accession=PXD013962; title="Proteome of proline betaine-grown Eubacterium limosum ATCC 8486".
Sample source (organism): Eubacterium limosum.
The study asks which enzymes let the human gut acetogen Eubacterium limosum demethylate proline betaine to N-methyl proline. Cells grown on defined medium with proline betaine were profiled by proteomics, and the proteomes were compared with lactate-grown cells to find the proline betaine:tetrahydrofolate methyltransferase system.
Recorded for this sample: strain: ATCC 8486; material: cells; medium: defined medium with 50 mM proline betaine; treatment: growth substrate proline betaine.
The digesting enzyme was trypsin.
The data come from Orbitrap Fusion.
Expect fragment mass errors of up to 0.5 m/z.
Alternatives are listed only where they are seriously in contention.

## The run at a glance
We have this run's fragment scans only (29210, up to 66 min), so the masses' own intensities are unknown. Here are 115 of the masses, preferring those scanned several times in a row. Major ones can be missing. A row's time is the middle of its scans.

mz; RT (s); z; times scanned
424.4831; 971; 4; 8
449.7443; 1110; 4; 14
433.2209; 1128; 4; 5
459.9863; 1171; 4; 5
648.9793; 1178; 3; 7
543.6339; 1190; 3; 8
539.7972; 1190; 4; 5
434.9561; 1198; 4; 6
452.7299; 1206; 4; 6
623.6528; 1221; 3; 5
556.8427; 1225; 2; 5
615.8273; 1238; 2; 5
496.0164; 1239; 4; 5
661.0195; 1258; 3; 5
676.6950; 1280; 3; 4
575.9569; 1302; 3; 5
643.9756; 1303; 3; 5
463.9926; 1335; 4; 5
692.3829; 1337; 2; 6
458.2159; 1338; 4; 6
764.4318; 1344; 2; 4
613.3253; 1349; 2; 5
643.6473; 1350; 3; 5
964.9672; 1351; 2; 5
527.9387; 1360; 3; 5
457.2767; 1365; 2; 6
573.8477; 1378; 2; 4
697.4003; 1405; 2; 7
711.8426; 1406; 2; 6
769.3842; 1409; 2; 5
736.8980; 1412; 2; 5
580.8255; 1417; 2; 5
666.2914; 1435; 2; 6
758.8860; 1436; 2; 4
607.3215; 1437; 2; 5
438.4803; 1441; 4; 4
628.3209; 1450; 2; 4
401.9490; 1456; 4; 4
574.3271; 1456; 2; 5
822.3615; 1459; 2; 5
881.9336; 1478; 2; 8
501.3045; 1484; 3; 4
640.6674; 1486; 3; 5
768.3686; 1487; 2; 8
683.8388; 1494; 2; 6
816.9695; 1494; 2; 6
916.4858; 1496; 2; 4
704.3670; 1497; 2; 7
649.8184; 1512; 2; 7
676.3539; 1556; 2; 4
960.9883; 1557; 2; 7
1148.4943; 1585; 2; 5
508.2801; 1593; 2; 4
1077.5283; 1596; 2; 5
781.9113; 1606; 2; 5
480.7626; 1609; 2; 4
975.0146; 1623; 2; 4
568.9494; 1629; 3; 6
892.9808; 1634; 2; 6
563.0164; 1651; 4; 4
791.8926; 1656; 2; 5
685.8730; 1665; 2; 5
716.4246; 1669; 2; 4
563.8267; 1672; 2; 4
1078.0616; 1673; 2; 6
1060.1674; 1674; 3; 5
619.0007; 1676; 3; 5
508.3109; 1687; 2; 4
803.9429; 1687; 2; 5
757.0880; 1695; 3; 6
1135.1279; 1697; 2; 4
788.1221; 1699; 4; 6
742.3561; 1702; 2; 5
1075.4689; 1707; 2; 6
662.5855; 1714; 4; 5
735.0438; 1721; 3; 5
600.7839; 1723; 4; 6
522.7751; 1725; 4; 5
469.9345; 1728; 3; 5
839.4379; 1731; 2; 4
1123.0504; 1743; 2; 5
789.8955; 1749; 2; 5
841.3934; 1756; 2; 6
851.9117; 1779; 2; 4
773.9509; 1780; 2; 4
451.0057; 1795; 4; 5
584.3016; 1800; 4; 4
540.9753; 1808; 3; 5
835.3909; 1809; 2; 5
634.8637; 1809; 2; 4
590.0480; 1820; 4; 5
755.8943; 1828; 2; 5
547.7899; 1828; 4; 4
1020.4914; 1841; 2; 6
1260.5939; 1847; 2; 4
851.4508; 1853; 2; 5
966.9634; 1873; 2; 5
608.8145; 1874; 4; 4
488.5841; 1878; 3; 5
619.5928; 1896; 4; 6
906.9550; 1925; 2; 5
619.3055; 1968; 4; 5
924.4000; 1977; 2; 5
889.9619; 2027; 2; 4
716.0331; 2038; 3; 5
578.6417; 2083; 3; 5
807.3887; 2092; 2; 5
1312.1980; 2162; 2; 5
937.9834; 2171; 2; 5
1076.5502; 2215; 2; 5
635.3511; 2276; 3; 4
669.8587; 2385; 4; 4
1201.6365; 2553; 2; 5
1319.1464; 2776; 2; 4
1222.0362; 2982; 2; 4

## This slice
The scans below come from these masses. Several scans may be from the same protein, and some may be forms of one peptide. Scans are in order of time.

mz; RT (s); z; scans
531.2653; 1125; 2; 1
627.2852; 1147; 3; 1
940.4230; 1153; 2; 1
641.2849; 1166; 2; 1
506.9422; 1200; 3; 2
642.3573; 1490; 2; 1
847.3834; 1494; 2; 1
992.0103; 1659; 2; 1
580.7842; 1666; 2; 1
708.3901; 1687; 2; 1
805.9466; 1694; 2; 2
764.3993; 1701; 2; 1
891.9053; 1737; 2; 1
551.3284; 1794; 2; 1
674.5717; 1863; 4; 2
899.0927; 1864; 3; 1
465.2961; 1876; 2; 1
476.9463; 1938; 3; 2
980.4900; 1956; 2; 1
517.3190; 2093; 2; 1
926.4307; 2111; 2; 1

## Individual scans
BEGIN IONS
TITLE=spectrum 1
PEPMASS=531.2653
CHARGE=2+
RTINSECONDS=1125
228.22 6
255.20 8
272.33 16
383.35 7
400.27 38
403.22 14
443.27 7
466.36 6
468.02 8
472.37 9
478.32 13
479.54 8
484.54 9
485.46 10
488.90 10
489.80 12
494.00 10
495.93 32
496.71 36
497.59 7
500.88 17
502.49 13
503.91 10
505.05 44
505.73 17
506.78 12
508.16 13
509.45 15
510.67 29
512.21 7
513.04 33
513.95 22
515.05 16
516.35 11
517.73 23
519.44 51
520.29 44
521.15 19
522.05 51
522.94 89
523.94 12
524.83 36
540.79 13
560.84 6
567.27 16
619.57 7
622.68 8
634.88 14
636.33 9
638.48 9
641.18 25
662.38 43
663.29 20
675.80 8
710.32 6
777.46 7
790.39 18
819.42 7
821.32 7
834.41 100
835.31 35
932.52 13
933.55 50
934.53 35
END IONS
Possible sequences:
1. KVGDC[+57.0215]VMPR, 99%
From: MOSC domain-containing protein (B2M23_10920, A0AAC9QUQ1)
Matched peaks: 228.22 b2; 255.20 y2-17; 272.33 y2; 383.35 b4-17; 400.27 b4; 403.22 y3; 522.05 precursor-18^2; 662.38 y5; 663.29 y5 13C; 777.46 y6; 790.39 b7; 834.41 y7; 835.31 y7 13C; 933.55 y8; 934.53 y8 13C

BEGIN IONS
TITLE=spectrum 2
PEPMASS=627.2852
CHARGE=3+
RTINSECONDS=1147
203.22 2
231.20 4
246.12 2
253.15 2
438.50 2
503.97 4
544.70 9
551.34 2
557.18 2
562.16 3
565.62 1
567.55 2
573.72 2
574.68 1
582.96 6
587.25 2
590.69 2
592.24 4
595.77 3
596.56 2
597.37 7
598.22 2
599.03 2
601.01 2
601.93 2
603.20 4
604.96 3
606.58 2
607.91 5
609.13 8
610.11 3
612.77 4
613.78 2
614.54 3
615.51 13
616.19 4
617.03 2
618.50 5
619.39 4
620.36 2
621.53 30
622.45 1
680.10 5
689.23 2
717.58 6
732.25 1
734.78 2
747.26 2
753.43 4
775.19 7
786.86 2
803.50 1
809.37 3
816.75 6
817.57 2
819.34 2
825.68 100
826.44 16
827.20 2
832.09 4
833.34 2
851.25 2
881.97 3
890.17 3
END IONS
Possible sequences:
1. TETDSEENKNIDEEVK, 99%
From: Uncharacterized protein (B2M23_13115, A0AAC9W3S8)
Matched peaks: 203.22 a2; 231.20 b2; 544.70 y9^2 or y14-18^3; 621.53 precursor-18^3; 717.58 y12^2; 753.43 b13^2; 825.68 y14^2; 890.17 y15^2

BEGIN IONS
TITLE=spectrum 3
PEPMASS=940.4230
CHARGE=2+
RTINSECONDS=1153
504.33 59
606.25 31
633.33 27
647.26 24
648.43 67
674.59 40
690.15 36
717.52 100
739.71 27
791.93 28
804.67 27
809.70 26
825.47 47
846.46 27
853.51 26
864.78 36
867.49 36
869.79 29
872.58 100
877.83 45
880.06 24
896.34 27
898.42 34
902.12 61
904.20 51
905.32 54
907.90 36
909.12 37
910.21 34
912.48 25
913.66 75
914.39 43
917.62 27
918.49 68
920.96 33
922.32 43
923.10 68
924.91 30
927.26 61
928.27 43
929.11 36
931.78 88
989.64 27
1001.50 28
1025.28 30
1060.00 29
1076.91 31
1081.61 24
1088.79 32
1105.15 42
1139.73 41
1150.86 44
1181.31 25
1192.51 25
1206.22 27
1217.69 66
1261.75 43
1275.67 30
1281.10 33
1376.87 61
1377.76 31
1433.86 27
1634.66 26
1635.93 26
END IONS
Possible sequences:
1. TETDSEENKNIDEEVK, 99%
From: Uncharacterized protein (B2M23_13115, A0AAC9W3S8)
Matched peaks: 504.33 y4; 717.52 y12^2; 825.47 y14^2; 846.46 y7; 931.78 precursor-18^2; 1088.79 y9; 1217.69 y10; 1261.75 b11; 1376.87 b12; 1377.76 b12 13C; 1433.86 y12; 1634.66 b14

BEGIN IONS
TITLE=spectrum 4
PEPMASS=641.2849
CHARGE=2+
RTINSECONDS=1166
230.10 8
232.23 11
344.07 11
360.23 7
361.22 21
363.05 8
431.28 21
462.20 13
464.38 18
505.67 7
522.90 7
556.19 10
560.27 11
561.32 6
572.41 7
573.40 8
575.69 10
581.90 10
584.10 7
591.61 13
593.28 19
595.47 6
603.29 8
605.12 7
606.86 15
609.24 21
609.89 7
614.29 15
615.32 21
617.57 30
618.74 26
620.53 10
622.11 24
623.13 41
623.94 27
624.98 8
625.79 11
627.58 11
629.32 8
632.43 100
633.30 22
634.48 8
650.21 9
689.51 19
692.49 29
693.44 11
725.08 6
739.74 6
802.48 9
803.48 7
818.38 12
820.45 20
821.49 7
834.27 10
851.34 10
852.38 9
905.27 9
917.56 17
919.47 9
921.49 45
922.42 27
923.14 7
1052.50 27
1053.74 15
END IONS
Possible sequences:
1. NN[+0.9840]MTQVETSEK, 50%
2. N[+0.9840]NMTQVETSEK, 45%
From: adenosylhomocysteine nucleosidase (B2M23_06015, A0AAC9QT05)
Matched peaks, taking the likeliest candidate: 230.10 b2; 344.07 b3-17; 361.22 b3; 462.20 b4; 464.38 y4; 593.28 y5; 632.43 precursor-18^2; 692.49 y6; 693.44 y6 13C; 802.48 y7-18; 818.38 b7; 820.45 y7; 821.49 y7 13C; 919.47 b8; 921.49 y8; 922.42 y8 13C; 1052.50 y9

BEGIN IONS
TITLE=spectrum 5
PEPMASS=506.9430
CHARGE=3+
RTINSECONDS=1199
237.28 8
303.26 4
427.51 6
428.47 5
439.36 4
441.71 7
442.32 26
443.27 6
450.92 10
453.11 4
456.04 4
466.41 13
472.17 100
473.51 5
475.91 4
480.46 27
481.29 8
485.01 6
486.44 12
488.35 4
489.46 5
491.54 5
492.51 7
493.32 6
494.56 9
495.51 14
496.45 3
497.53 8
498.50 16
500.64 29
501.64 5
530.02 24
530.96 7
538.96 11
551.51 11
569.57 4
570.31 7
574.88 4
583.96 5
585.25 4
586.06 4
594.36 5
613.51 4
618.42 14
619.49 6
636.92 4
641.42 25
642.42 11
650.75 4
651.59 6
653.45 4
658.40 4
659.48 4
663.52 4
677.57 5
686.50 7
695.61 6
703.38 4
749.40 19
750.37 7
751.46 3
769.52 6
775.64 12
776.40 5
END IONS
Possible sequences: no reliable match

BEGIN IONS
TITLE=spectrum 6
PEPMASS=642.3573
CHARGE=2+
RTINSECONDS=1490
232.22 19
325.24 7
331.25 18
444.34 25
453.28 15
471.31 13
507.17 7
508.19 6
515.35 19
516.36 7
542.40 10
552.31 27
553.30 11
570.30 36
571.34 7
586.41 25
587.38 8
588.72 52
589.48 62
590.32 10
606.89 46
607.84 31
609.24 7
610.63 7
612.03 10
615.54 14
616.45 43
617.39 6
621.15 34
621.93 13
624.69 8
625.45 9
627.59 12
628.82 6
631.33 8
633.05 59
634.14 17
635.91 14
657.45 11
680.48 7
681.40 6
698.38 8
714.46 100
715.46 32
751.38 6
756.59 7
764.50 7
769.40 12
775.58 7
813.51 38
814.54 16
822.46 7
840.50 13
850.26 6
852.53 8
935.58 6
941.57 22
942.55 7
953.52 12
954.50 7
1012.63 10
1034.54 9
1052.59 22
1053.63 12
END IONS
Possible sequences:
1. EAAAQVGAAALVGR, 99%
From: adenosylhomocysteine nucleosidase (B2M23_06015, A0AAC9QT05)
Matched peaks: 232.22 y2; 325.24 b4-18; 331.25 y3; 444.34 y4; 453.28 b5-18; 471.31 b5 or y10^2; 515.35 y5; 516.36 y5 13C; 542.40 y12^2 or a6; 552.31 b6-18; 570.30 b6; 571.34 b6 13C; 586.41 y6; 587.38 y6 13C; 609.24 b7-18; 633.05 precursor-18^2; 657.45 y7; 680.48 b8-18; 698.38 b8; 714.46 y8; 715.46 y8 13C; 751.38 b9-18; 769.40 b9; 813.51 y9; 814.54 y9 13C; 822.46 b10-18; 840.50 b10; 935.58 b11-18; 941.57 y10; 942.55 y10 13C; 953.52 b11; 954.50 b11 13C; 1012.63 y11; 1034.54 b12-18; 1052.59 b12; 1053.63 b12 13C

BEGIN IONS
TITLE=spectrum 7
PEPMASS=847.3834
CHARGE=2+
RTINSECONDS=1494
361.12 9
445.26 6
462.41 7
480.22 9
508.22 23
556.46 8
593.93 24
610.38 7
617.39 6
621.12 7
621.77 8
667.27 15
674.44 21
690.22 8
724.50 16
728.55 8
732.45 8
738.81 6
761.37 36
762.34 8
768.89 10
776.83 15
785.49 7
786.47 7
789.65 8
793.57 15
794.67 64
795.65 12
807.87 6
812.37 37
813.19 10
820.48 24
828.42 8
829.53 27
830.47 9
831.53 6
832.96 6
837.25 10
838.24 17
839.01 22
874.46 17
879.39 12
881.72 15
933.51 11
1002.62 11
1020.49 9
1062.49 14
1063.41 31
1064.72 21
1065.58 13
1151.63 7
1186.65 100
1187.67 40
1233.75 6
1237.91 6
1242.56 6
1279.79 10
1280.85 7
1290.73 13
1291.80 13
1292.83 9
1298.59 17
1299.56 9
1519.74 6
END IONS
Possible sequences:
1. MDNFPSQLSGGEQQR, 99%
From: Macrolide ABC transporter ATP-binding protein (B2M23_16645, A0AAC9W482)
Matched peaks: 361.12 b3; 480.22 a4; 508.22 b4; 593.93 y11^2; 617.39 y5; 667.27 y12^2; 674.44 y6; 724.50 y13^2; 761.37 y7; 762.34 y7 13C; 820.48 b7; 838.24 precursor-18^2; 874.46 y8; 933.51 b8; 1002.62 y9; 1020.49 b9; 1186.65 y11; 1187.67 y11 13C; 1519.74 b14

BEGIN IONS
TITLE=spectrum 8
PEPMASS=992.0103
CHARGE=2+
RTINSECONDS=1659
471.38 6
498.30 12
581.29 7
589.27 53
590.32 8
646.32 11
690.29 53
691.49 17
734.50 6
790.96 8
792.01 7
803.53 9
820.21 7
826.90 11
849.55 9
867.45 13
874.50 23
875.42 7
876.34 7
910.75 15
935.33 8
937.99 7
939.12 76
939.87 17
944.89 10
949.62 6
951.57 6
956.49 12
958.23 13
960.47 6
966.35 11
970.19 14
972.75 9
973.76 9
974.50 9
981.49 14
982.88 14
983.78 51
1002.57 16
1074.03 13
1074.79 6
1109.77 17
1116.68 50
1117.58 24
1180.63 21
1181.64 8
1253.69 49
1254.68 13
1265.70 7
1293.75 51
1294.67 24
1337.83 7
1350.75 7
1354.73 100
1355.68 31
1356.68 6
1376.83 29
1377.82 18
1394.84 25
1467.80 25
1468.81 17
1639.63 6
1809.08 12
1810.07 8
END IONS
Possible sequences:
1. MTVALITHNQAITPMADR, 99%
From: Macrolide ABC transporter ATP-binding protein (B2M23_16645, A0AAC9W482)
Matched peaks: 498.30 b5-18; 589.27 y5; 590.32 y5 13C; 690.29 y6; 734.50 y13^2; 790.96 y14^2; 803.53 y7; 849.55 b8-18; 867.45 b8; 874.50 y8; 875.42 y8 13C; 981.49 b9; 982.88 precursor-18^2; 1002.57 y9; 1109.77 b10; 1116.68 y10; 1117.58 y10 13C; 1180.63 b11; 1181.64 b11 13C; 1253.69 y11; 1254.68 y11 13C; 1265.70 a12; 1293.75 b12; 1294.67 b12 13C; 1337.83 y12-17; 1354.73 y12; 1355.68 y12 13C; 1376.83 b13-18; 1394.84 b13; 1467.80 y13; 1468.81 y13 13C; 1809.08 b17; 1810.07 b17 13C

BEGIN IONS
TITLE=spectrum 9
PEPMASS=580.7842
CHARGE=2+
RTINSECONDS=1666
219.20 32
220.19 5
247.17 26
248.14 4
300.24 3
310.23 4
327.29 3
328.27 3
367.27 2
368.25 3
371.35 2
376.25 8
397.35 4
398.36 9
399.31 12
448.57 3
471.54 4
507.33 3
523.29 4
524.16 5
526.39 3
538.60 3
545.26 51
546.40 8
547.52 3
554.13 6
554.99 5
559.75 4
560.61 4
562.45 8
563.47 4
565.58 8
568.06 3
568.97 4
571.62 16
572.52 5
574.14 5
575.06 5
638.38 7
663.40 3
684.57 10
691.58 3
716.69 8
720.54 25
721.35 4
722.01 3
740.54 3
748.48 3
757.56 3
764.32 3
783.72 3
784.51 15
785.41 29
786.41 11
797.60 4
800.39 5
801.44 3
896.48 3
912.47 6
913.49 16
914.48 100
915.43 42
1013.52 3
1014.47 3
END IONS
Possible sequences:
1. FVEFNDVYK, 99%
From: Macrolide ABC transporter ATP-binding protein (B2M23_16645, A0AAC9W482)
Matched peaks: 219.20 a2; 247.17 b2; 310.23 y2; 376.25 b3; 523.29 b4; 571.62 precursor-18^2; 638.38 y5; 785.41 y6; 786.41 y6 13C; 896.48 y7-18; 914.48 y7; 915.43 y7 13C; 1013.52 y8; 1014.47 b8

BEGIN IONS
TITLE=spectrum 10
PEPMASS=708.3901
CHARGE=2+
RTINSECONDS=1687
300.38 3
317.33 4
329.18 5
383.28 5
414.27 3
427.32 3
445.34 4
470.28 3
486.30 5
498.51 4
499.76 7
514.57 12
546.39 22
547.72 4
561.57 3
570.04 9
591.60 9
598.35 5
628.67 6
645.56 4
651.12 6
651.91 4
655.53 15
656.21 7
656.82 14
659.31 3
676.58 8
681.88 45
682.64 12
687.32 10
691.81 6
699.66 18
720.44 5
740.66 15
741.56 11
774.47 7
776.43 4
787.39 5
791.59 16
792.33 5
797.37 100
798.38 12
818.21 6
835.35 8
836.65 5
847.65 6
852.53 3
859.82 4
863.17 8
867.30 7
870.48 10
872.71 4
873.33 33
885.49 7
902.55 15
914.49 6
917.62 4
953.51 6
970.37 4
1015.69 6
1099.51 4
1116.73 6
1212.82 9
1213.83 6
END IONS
Possible sequences:
1. IGETLQEVTQIGK, 99%
From: MOSC domain-containing protein (B2M23_10920, A0AAC9QUQ1)
Matched peaks: 317.33 y3; 383.28 b4-18; 427.32 y4-18; 445.34 y4; 486.30 a5; 546.39 y5; 645.56 y6; 699.66 precursor-18^2; 774.47 y7; 852.53 b8-18; 870.48 b8; 885.49 y8-17; 902.55 y8; 953.51 b9-18; 1015.69 y9; 1116.73 y10; 1212.82 b11; 1213.83 b11 13C

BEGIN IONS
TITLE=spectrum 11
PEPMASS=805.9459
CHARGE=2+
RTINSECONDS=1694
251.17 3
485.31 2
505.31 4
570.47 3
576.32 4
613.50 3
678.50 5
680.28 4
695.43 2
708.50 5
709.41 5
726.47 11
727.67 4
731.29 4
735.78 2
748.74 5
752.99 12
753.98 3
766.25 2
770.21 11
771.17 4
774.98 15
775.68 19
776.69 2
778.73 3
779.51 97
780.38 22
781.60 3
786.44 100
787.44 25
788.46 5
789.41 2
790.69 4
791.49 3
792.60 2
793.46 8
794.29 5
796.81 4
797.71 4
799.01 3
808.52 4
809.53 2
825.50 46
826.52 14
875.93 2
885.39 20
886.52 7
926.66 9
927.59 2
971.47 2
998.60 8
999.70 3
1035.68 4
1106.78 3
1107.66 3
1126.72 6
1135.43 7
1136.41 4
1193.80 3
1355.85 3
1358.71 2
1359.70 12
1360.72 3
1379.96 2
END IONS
Possible sequences:
1. GVVTQQLVPLASGEGR, 99%
From: Twitching motility protein PilT (B2M23_05835, A0AAC9QSY4)
Matched peaks: 485.31 b5; 505.31 y5; 576.32 y6; 613.50 b6; 678.50 y13^2; 708.50 b7-18; 709.41 b7-17; 726.47 b7; 786.44 y8; 787.44 y8 13C; 808.52 b8-17; 809.53 b8-17 13C; 825.50 b8; 826.52 b8 13C; 885.39 y9; 886.52 y9 13C; 998.60 y10; 999.70 y10 13C; 1035.68 b10; 1106.78 b11; 1126.72 y11; 1193.80 b12; 1355.85 y13

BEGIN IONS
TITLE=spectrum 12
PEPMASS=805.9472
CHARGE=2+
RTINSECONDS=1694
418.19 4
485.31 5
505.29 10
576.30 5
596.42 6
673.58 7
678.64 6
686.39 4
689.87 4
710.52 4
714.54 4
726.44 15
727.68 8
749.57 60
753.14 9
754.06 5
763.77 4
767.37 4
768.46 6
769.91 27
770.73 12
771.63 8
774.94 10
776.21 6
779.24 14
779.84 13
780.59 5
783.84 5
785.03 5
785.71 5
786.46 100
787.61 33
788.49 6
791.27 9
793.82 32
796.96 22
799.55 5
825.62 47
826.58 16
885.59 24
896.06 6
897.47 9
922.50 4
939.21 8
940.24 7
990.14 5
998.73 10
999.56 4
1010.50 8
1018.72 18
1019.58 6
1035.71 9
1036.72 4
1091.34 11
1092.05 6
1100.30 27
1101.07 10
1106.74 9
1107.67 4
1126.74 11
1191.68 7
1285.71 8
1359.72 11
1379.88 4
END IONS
The same precursor as scan 11 and at about the same time. Shared peaks include scan 11's b11, y5, y6, y8, y9, y10, y11 and y13^2.
Possible sequences:
1. GVVTQQLVPLASGEGR, 99%
From: Twitching motility protein PilT (B2M23_05835, A0AAC9QSY4)
Matched peaks: 418.19 y4; 485.31 b5; 505.29 y5; 576.30 y6; 596.42 b6-17; 678.64 y13^2; 726.44 b7; 768.46 y8-18; 786.46 y8; 787.61 y8 13C; 796.96 precursor-18^2; 825.62 b8; 826.58 b8 13C; 885.59 y9; 922.50 b9; 998.73 y10; 999.56 y10 13C; 1018.72 b10-17; 1019.58 b10-17 13C; 1035.71 b10; 1036.72 b10 13C; 1106.74 b11; 1107.67 b11 13C; 1126.74 y11; 1379.88 b14

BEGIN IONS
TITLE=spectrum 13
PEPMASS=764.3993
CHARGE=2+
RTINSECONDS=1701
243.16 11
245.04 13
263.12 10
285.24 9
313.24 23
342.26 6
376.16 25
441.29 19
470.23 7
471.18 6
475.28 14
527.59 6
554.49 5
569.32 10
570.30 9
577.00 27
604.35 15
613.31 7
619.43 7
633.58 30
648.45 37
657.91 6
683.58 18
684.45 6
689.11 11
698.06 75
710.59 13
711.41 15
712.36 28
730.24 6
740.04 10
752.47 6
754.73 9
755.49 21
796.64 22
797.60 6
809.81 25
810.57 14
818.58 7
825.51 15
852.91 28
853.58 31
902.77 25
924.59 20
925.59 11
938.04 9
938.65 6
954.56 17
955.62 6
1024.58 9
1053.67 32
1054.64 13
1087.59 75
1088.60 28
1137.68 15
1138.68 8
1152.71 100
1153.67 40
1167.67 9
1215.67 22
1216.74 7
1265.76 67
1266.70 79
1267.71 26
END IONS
Possible sequences:
1. GGVVKPGDTIEVLED, 99%
From: MOSC domain-containing protein (B2M23_10920, A0AAC9QUQ1)
Matched peaks: 245.04 y2-18; 263.12 y2; 285.24 a4; 313.24 b4; 376.16 y3; 441.29 b5; 475.28 y4; 577.00 b12^2; 604.35 y5; 633.58 b13^2; 657.91 y12^2; 698.06 b14^2; 755.49 precursor-18^2; 818.58 y7; 924.59 b10; 925.59 b10 13C; 1053.67 b11; 1054.64 b11 13C; 1087.59 y10; 1088.60 y10 13C; 1152.71 b12; 1153.67 b12 13C; 1215.67 y11; 1216.74 y11 13C; 1265.76 b13

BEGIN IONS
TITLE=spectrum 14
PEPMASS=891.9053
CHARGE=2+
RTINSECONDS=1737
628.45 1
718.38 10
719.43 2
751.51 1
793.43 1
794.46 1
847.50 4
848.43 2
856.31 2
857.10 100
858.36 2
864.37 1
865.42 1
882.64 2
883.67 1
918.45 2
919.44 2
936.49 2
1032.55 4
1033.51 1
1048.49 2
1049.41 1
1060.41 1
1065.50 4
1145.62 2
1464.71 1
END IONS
Possible sequences:
1. VEDMYLNAEPMSVER, 90%
From: Macrolide ABC transporter ATP-binding protein (B2M23_16645, A0AAC9W482)
Matched peaks: 718.38 y6; 719.43 y6 13C; 865.42 b7; 936.49 b8; 1032.55 y9; 1033.51 y9 13C; 1048.49 b9-17; 1049.41 b9-17 13C; 1065.50 b9

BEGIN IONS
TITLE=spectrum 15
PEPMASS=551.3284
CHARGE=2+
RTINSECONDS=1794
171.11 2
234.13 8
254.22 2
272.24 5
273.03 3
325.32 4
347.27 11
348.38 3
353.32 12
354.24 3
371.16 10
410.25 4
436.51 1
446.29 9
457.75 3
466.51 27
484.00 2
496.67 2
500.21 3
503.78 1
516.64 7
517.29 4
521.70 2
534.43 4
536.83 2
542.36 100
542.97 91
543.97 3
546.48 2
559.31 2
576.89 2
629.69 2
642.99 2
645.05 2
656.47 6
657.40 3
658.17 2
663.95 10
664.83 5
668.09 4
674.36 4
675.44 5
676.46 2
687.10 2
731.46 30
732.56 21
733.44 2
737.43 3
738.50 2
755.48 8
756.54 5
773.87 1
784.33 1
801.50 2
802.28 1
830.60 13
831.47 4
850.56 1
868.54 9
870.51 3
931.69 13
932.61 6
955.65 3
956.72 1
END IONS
Possible sequences:
1. GLTVGDIVISK, 99%
From: adenosylhomocysteine nucleosidase (B2M23_06015, A0AAC9QT05)
Matched peaks: 234.13 y2; 254.22 b3-18; 272.24 b3; 347.27 y3; 353.32 b4-18; 371.16 b4; 410.25 b5-18; 446.29 y4; 466.51 y9^2; 542.36 precursor-18^2; 674.36 y6; 731.46 y7; 737.43 b8-18; 738.50 b8-18 13C; 755.48 b8; 756.54 b8 13C; 830.60 y8; 831.47 y8 13C; 850.56 b9-18; 868.54 b9; 931.69 y9; 932.61 y9 13C; 955.65 b10; 956.72 b10 13C

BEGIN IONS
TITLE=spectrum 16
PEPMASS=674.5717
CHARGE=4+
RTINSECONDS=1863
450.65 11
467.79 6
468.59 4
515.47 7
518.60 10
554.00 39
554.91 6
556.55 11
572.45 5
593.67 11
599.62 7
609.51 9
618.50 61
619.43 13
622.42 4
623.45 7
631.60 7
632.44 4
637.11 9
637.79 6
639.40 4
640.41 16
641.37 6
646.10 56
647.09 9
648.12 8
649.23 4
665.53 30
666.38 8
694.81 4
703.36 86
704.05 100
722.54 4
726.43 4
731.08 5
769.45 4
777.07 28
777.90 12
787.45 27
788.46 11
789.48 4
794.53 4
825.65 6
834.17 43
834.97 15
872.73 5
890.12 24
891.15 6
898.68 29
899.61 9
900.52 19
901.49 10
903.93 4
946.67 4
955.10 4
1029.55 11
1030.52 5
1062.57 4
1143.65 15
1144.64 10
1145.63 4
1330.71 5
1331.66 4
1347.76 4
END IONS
Possible sequences:
1. TPVGEGVFIENFGLEGDAHGGNWHR, 90%
From: MOSC domain-containing protein (B2M23_10920, A0AAC9QUQ1)
Matched peaks: 450.65 y12^3 or b9^2; 467.79 y8^2; 518.60 y14^3; 554.00 y10^2; 556.55 y15^3; 618.50 y11^2; 622.42 b7-18; 637.11 y17^3 or b12-18^2; 640.41 b7; 641.37 b7 13C; 646.10 b12^2; 665.53 b13-18^2; 703.36 y13^2; 726.43 y6; 731.08 b14^2; 769.45 b8-18; 777.07 y14^2; 787.45 b8; 788.46 b8 13C; 834.17 y15^2; 898.68 y16^2; 900.52 b9; 901.49 b9 13C; 955.10 y17^2; 1029.55 b10; 1030.52 b10 13C; 1143.65 b11; 1144.64 b11 13C; 1347.76 b13

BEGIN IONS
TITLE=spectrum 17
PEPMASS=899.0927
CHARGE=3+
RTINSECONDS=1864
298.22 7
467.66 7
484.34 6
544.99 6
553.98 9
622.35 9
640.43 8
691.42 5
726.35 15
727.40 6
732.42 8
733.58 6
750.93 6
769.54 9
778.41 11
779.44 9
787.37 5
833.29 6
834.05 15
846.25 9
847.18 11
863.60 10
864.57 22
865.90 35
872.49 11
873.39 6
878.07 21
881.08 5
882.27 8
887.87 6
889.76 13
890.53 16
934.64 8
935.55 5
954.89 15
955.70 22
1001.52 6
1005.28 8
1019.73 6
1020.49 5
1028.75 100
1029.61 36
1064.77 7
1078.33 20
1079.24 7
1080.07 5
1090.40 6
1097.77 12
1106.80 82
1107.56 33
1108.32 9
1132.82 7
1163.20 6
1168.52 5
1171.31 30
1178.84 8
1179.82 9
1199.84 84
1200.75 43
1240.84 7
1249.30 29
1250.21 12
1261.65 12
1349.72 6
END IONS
Same neutral mass as scan 16, at another charge and at about the same time. The peaks in common include that scan's b7, b8, y6, y10^2, y15^2 and y17^2.
Possible sequences:
1. TPVGEGVFIENFGLEGDAHGGNWHR, 99%
From: MOSC domain-containing protein (B2M23_10920, A0AAC9QUQ1)
Matched peaks: 298.22 b3; 484.34 b5; 553.98 y10^2; 622.35 b7-18; 640.43 b7; 726.35 y6; 727.40 y6 13C; 769.54 b8-18; 787.37 b8; 834.05 y15^2; 863.60 y7; 865.90 y24^3; 872.49 b17-18^2 or a9; 934.64 y8; 935.55 y8 13C; 954.89 y17^2; 1005.28 b20-18^2; 1019.73 y18-18^2; 1028.75 y18^2; 1078.33 y19^2; 1097.77 y20-18^2; 1106.80 y20^2 or y10; 1171.31 y21^2; 1199.84 y22^2; 1249.30 y23^2

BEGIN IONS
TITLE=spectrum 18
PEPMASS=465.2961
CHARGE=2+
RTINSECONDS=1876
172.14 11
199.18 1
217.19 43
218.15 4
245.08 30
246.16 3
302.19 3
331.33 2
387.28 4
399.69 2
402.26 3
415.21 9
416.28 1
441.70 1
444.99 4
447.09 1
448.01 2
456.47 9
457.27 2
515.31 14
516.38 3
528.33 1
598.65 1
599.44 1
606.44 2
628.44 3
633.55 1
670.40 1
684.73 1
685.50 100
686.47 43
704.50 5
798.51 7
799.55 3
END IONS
Possible sequences:
1. MIGIIAALK, 99%
From: adenosylhomocysteine nucleosidase (B2M23_06015, A0AAC9QT05)
Matched peaks: 217.19 a2; 245.08 b2; 302.19 b3; 387.28 a4; 402.26 y4; 415.21 b4; 416.28 b4 13C; 456.47 precursor-18^2; 515.31 y5; 516.38 y5 13C; 528.33 b5; 628.44 y6; 670.40 b7; 685.50 y7; 686.47 y7 13C; 798.51 y8; 799.55 y8 13C

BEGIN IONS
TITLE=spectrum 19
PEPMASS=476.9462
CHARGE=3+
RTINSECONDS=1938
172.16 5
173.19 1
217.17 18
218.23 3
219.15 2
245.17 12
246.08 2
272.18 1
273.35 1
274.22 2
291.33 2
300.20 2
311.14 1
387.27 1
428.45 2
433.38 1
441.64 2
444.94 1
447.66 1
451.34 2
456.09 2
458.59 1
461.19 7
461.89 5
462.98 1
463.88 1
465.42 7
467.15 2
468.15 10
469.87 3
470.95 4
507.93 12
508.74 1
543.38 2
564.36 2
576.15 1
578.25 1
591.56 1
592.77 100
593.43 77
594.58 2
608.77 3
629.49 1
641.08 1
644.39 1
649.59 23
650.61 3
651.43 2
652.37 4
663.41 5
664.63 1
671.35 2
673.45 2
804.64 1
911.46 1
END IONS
Possible sequences:
1. MIGIIAALKDEVR, 99%
From: adenosylhomocysteine nucleosidase (B2M23_06015, A0AAC9QT05)
Matched peaks: 217.17 a2; 245.17 b2; 470.95 precursor-18^3; 507.93 y9^2; 564.36 y10^2; 592.77 y11^2; 649.59 y12^2; 652.37 b7-18

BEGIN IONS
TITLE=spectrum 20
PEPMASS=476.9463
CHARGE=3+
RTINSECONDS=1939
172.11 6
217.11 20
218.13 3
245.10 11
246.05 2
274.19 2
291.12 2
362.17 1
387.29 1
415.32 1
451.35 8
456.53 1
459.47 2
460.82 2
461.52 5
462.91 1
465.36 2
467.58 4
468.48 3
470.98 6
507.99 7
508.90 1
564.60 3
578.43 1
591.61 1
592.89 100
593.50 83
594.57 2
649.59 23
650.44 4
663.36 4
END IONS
Same precursor as scan 19 and at about the same time. Recurring here: that scan's b2, y9^2, y10^2, y11^2 and y12^2.
Possible sequences:
1. MIGIIAALKDEVR, 99%
From: adenosylhomocysteine nucleosidase (B2M23_06015, A0AAC9QT05)
Matched peaks: 217.11 a2; 245.10 b2; 451.35 y8^2; 507.99 y9^2; 564.60 y10^2; 592.89 y11^2; 649.59 y12^2

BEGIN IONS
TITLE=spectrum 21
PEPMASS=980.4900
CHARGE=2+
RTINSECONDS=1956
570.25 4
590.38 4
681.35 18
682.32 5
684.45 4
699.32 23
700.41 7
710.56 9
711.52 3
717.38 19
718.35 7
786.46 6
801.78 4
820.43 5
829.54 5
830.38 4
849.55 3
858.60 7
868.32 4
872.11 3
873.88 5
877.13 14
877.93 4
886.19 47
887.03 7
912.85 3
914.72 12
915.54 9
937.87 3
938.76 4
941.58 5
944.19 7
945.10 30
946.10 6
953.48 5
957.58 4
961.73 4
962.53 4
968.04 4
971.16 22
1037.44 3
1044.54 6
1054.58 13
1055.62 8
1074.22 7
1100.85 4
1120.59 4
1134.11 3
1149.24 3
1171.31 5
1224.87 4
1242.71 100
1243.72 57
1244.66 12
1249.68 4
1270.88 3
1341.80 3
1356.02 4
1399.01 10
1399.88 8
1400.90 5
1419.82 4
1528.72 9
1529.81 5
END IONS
Possible sequences: none found

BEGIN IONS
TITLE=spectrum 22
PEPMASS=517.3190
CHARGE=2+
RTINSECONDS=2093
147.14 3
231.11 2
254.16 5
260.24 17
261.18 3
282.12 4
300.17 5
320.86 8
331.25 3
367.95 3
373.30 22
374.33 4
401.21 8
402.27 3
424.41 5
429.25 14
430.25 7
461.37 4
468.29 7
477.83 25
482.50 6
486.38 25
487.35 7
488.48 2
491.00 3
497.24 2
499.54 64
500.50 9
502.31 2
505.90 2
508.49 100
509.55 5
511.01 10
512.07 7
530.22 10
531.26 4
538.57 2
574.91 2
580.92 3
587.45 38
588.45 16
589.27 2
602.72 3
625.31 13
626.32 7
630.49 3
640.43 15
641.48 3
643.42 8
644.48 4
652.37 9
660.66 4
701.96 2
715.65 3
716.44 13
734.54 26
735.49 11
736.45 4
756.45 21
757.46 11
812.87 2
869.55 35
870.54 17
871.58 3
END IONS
Possible sequences:
1. EGIFTIILK, 99%
From: MOSC domain-containing protein (B2M23_10920, A0AAC9QUQ1)
Matched peaks: 147.14 y1; 260.24 y2; 282.12 b3-18; 300.17 b3; 373.30 y3; 374.33 y3 13C; 429.25 b4-18; 486.38 y4; 487.35 y4 13C; 508.49 precursor-18^2; 530.22 b5-18; 531.26 b5-18 13C; 587.45 y5; 588.45 y5 13C; 643.42 b6-18; 644.48 b6-18 13C; 716.44 y6-18; 734.54 y6; 735.49 y6 13C; 756.45 b7-18; 757.46 b7-18 13C; 869.55 b8-18; 870.54 b8-18 13C

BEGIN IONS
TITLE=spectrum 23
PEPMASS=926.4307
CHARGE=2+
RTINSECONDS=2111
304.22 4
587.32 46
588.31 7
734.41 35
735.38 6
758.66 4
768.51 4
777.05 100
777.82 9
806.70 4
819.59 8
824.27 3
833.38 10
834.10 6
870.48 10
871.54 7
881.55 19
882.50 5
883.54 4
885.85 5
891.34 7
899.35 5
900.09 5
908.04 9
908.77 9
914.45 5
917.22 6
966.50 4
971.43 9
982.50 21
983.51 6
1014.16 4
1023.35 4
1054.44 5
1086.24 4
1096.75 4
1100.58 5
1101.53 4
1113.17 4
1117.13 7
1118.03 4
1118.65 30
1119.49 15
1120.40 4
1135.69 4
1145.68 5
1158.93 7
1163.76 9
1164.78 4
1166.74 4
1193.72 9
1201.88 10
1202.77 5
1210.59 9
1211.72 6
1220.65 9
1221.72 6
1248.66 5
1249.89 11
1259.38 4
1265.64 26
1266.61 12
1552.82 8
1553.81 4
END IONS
Possible sequences:
1. GEIPNMDITFFPADER, 99%
From: adenosylhomocysteine nucleosidase (B2M23_06015, A0AAC9QT05)
Matched peaks: 304.22 y2; 587.32 y5; 588.31 y5 13C; 734.41 y6; 735.38 y6 13C; 777.05 y13^2; 833.38 y14^2; 870.48 b8; 881.55 y7; 882.50 y7 13C; 971.43 b9; 982.50 y8; 983.51 y8 13C; 1100.58 b10-18; 1118.65 b10; 1119.49 b10 13C; 1210.59 y10; 1211.72 y10 13C; 1248.66 b11-17; 1265.64 b11; 1266.61 b11 13C; 1552.82 y13; 1553.81 y13 13C

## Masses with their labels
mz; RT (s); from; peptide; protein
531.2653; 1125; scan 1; KVGDC[+57.0215]VMPR; MOSC domain-containing protein (A0AAC9QUQ1)
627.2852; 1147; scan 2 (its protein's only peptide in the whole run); TETDSEENKNIDEEVK; Uncharacterized protein (A0AAC9W3S8) (rests on one peptide)
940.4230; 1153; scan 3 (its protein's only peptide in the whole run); TETDSEENKNIDEEVK; Uncharacterized protein (A0AAC9W3S8) (rests on one peptide)
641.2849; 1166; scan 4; NN[+0.9840]MTQVETSEK (site uncertain); adenosylhomocysteine nucleosidase (A0AAC9QT05)
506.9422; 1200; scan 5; unassigned; -
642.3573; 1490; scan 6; EAAAQVGAAALVGR; adenosylhomocysteine nucleosidase (A0AAC9QT05)
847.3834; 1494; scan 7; MDNFPSQLSGGEQQR; Macrolide ABC transporter ATP-binding protein (A0AAC9W482)
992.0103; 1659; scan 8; MTVALITHNQAITPMADR; Macrolide ABC transporter ATP-binding protein (A0AAC9W482)
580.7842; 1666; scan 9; FVEFNDVYK; Macrolide ABC transporter ATP-binding protein (A0AAC9W482)
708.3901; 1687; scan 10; IGETLQEVTQIGK; MOSC domain-containing protein (A0AAC9QUQ1)
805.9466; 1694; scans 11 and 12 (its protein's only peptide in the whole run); GVVTQQLVPLASGEGR; Twitching motility protein PilT (A0AAC9QSY4) (rests on one peptide)
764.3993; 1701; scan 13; GGVVKPGDTIEVLED; MOSC domain-containing protein (A0AAC9QUQ1)
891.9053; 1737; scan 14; VEDMYLNAEPMSVER; Macrolide ABC transporter ATP-binding protein (A0AAC9W482)
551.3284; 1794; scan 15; GLTVGDIVISK; adenosylhomocysteine nucleosidase (A0AAC9QT05)
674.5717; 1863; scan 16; TPVGEGVFIENFGLEGDAHGGNWHR; MOSC domain-containing protein (A0AAC9QUQ1)
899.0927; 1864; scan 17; TPVGEGVFIENFGLEGDAHGGNWHR; MOSC domain-containing protein (A0AAC9QUQ1)
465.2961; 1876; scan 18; MIGIIAALK; adenosylhomocysteine nucleosidase (A0AAC9QT05)
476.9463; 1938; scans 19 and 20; MIGIIAALKDEVR; adenosylhomocysteine nucleosidase (A0AAC9QT05)
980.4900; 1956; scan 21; unassigned; -
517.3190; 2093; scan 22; EGIFTIILK; MOSC domain-containing protein (A0AAC9QUQ1)
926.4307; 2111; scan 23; GEIPNMDITFFPADER; adenosylhomocysteine nucleosidase (A0AAC9QT05)

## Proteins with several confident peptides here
- Scans 1, 10, 13, 16, 17 and 22: 5 peptides of MOSC domain-containing protein (B2M23_10920, A0AAC9QUQ1). These scans cover residues 19-43, 91-103 and 114-146 of its 146 residues.
- Scans 4, 6, 15, 18, 19, 20 and 23: 6 peptides of adenosylhomocysteine nucleosidase (B2M23_06015, A0AAC9QT05). These scans cover residues 2-14, 18-28, 83-93, 110-125 and 132-145 of its 229 residues.
- Scans 7, 8, 9 and 14: 4 peptides of Macrolide ABC transporter ATP-binding protein (B2M23_16645, A0AAC9W482). These scans cover residues 4-12, 133-147, 191-208 and 217-231 of its 234 residues.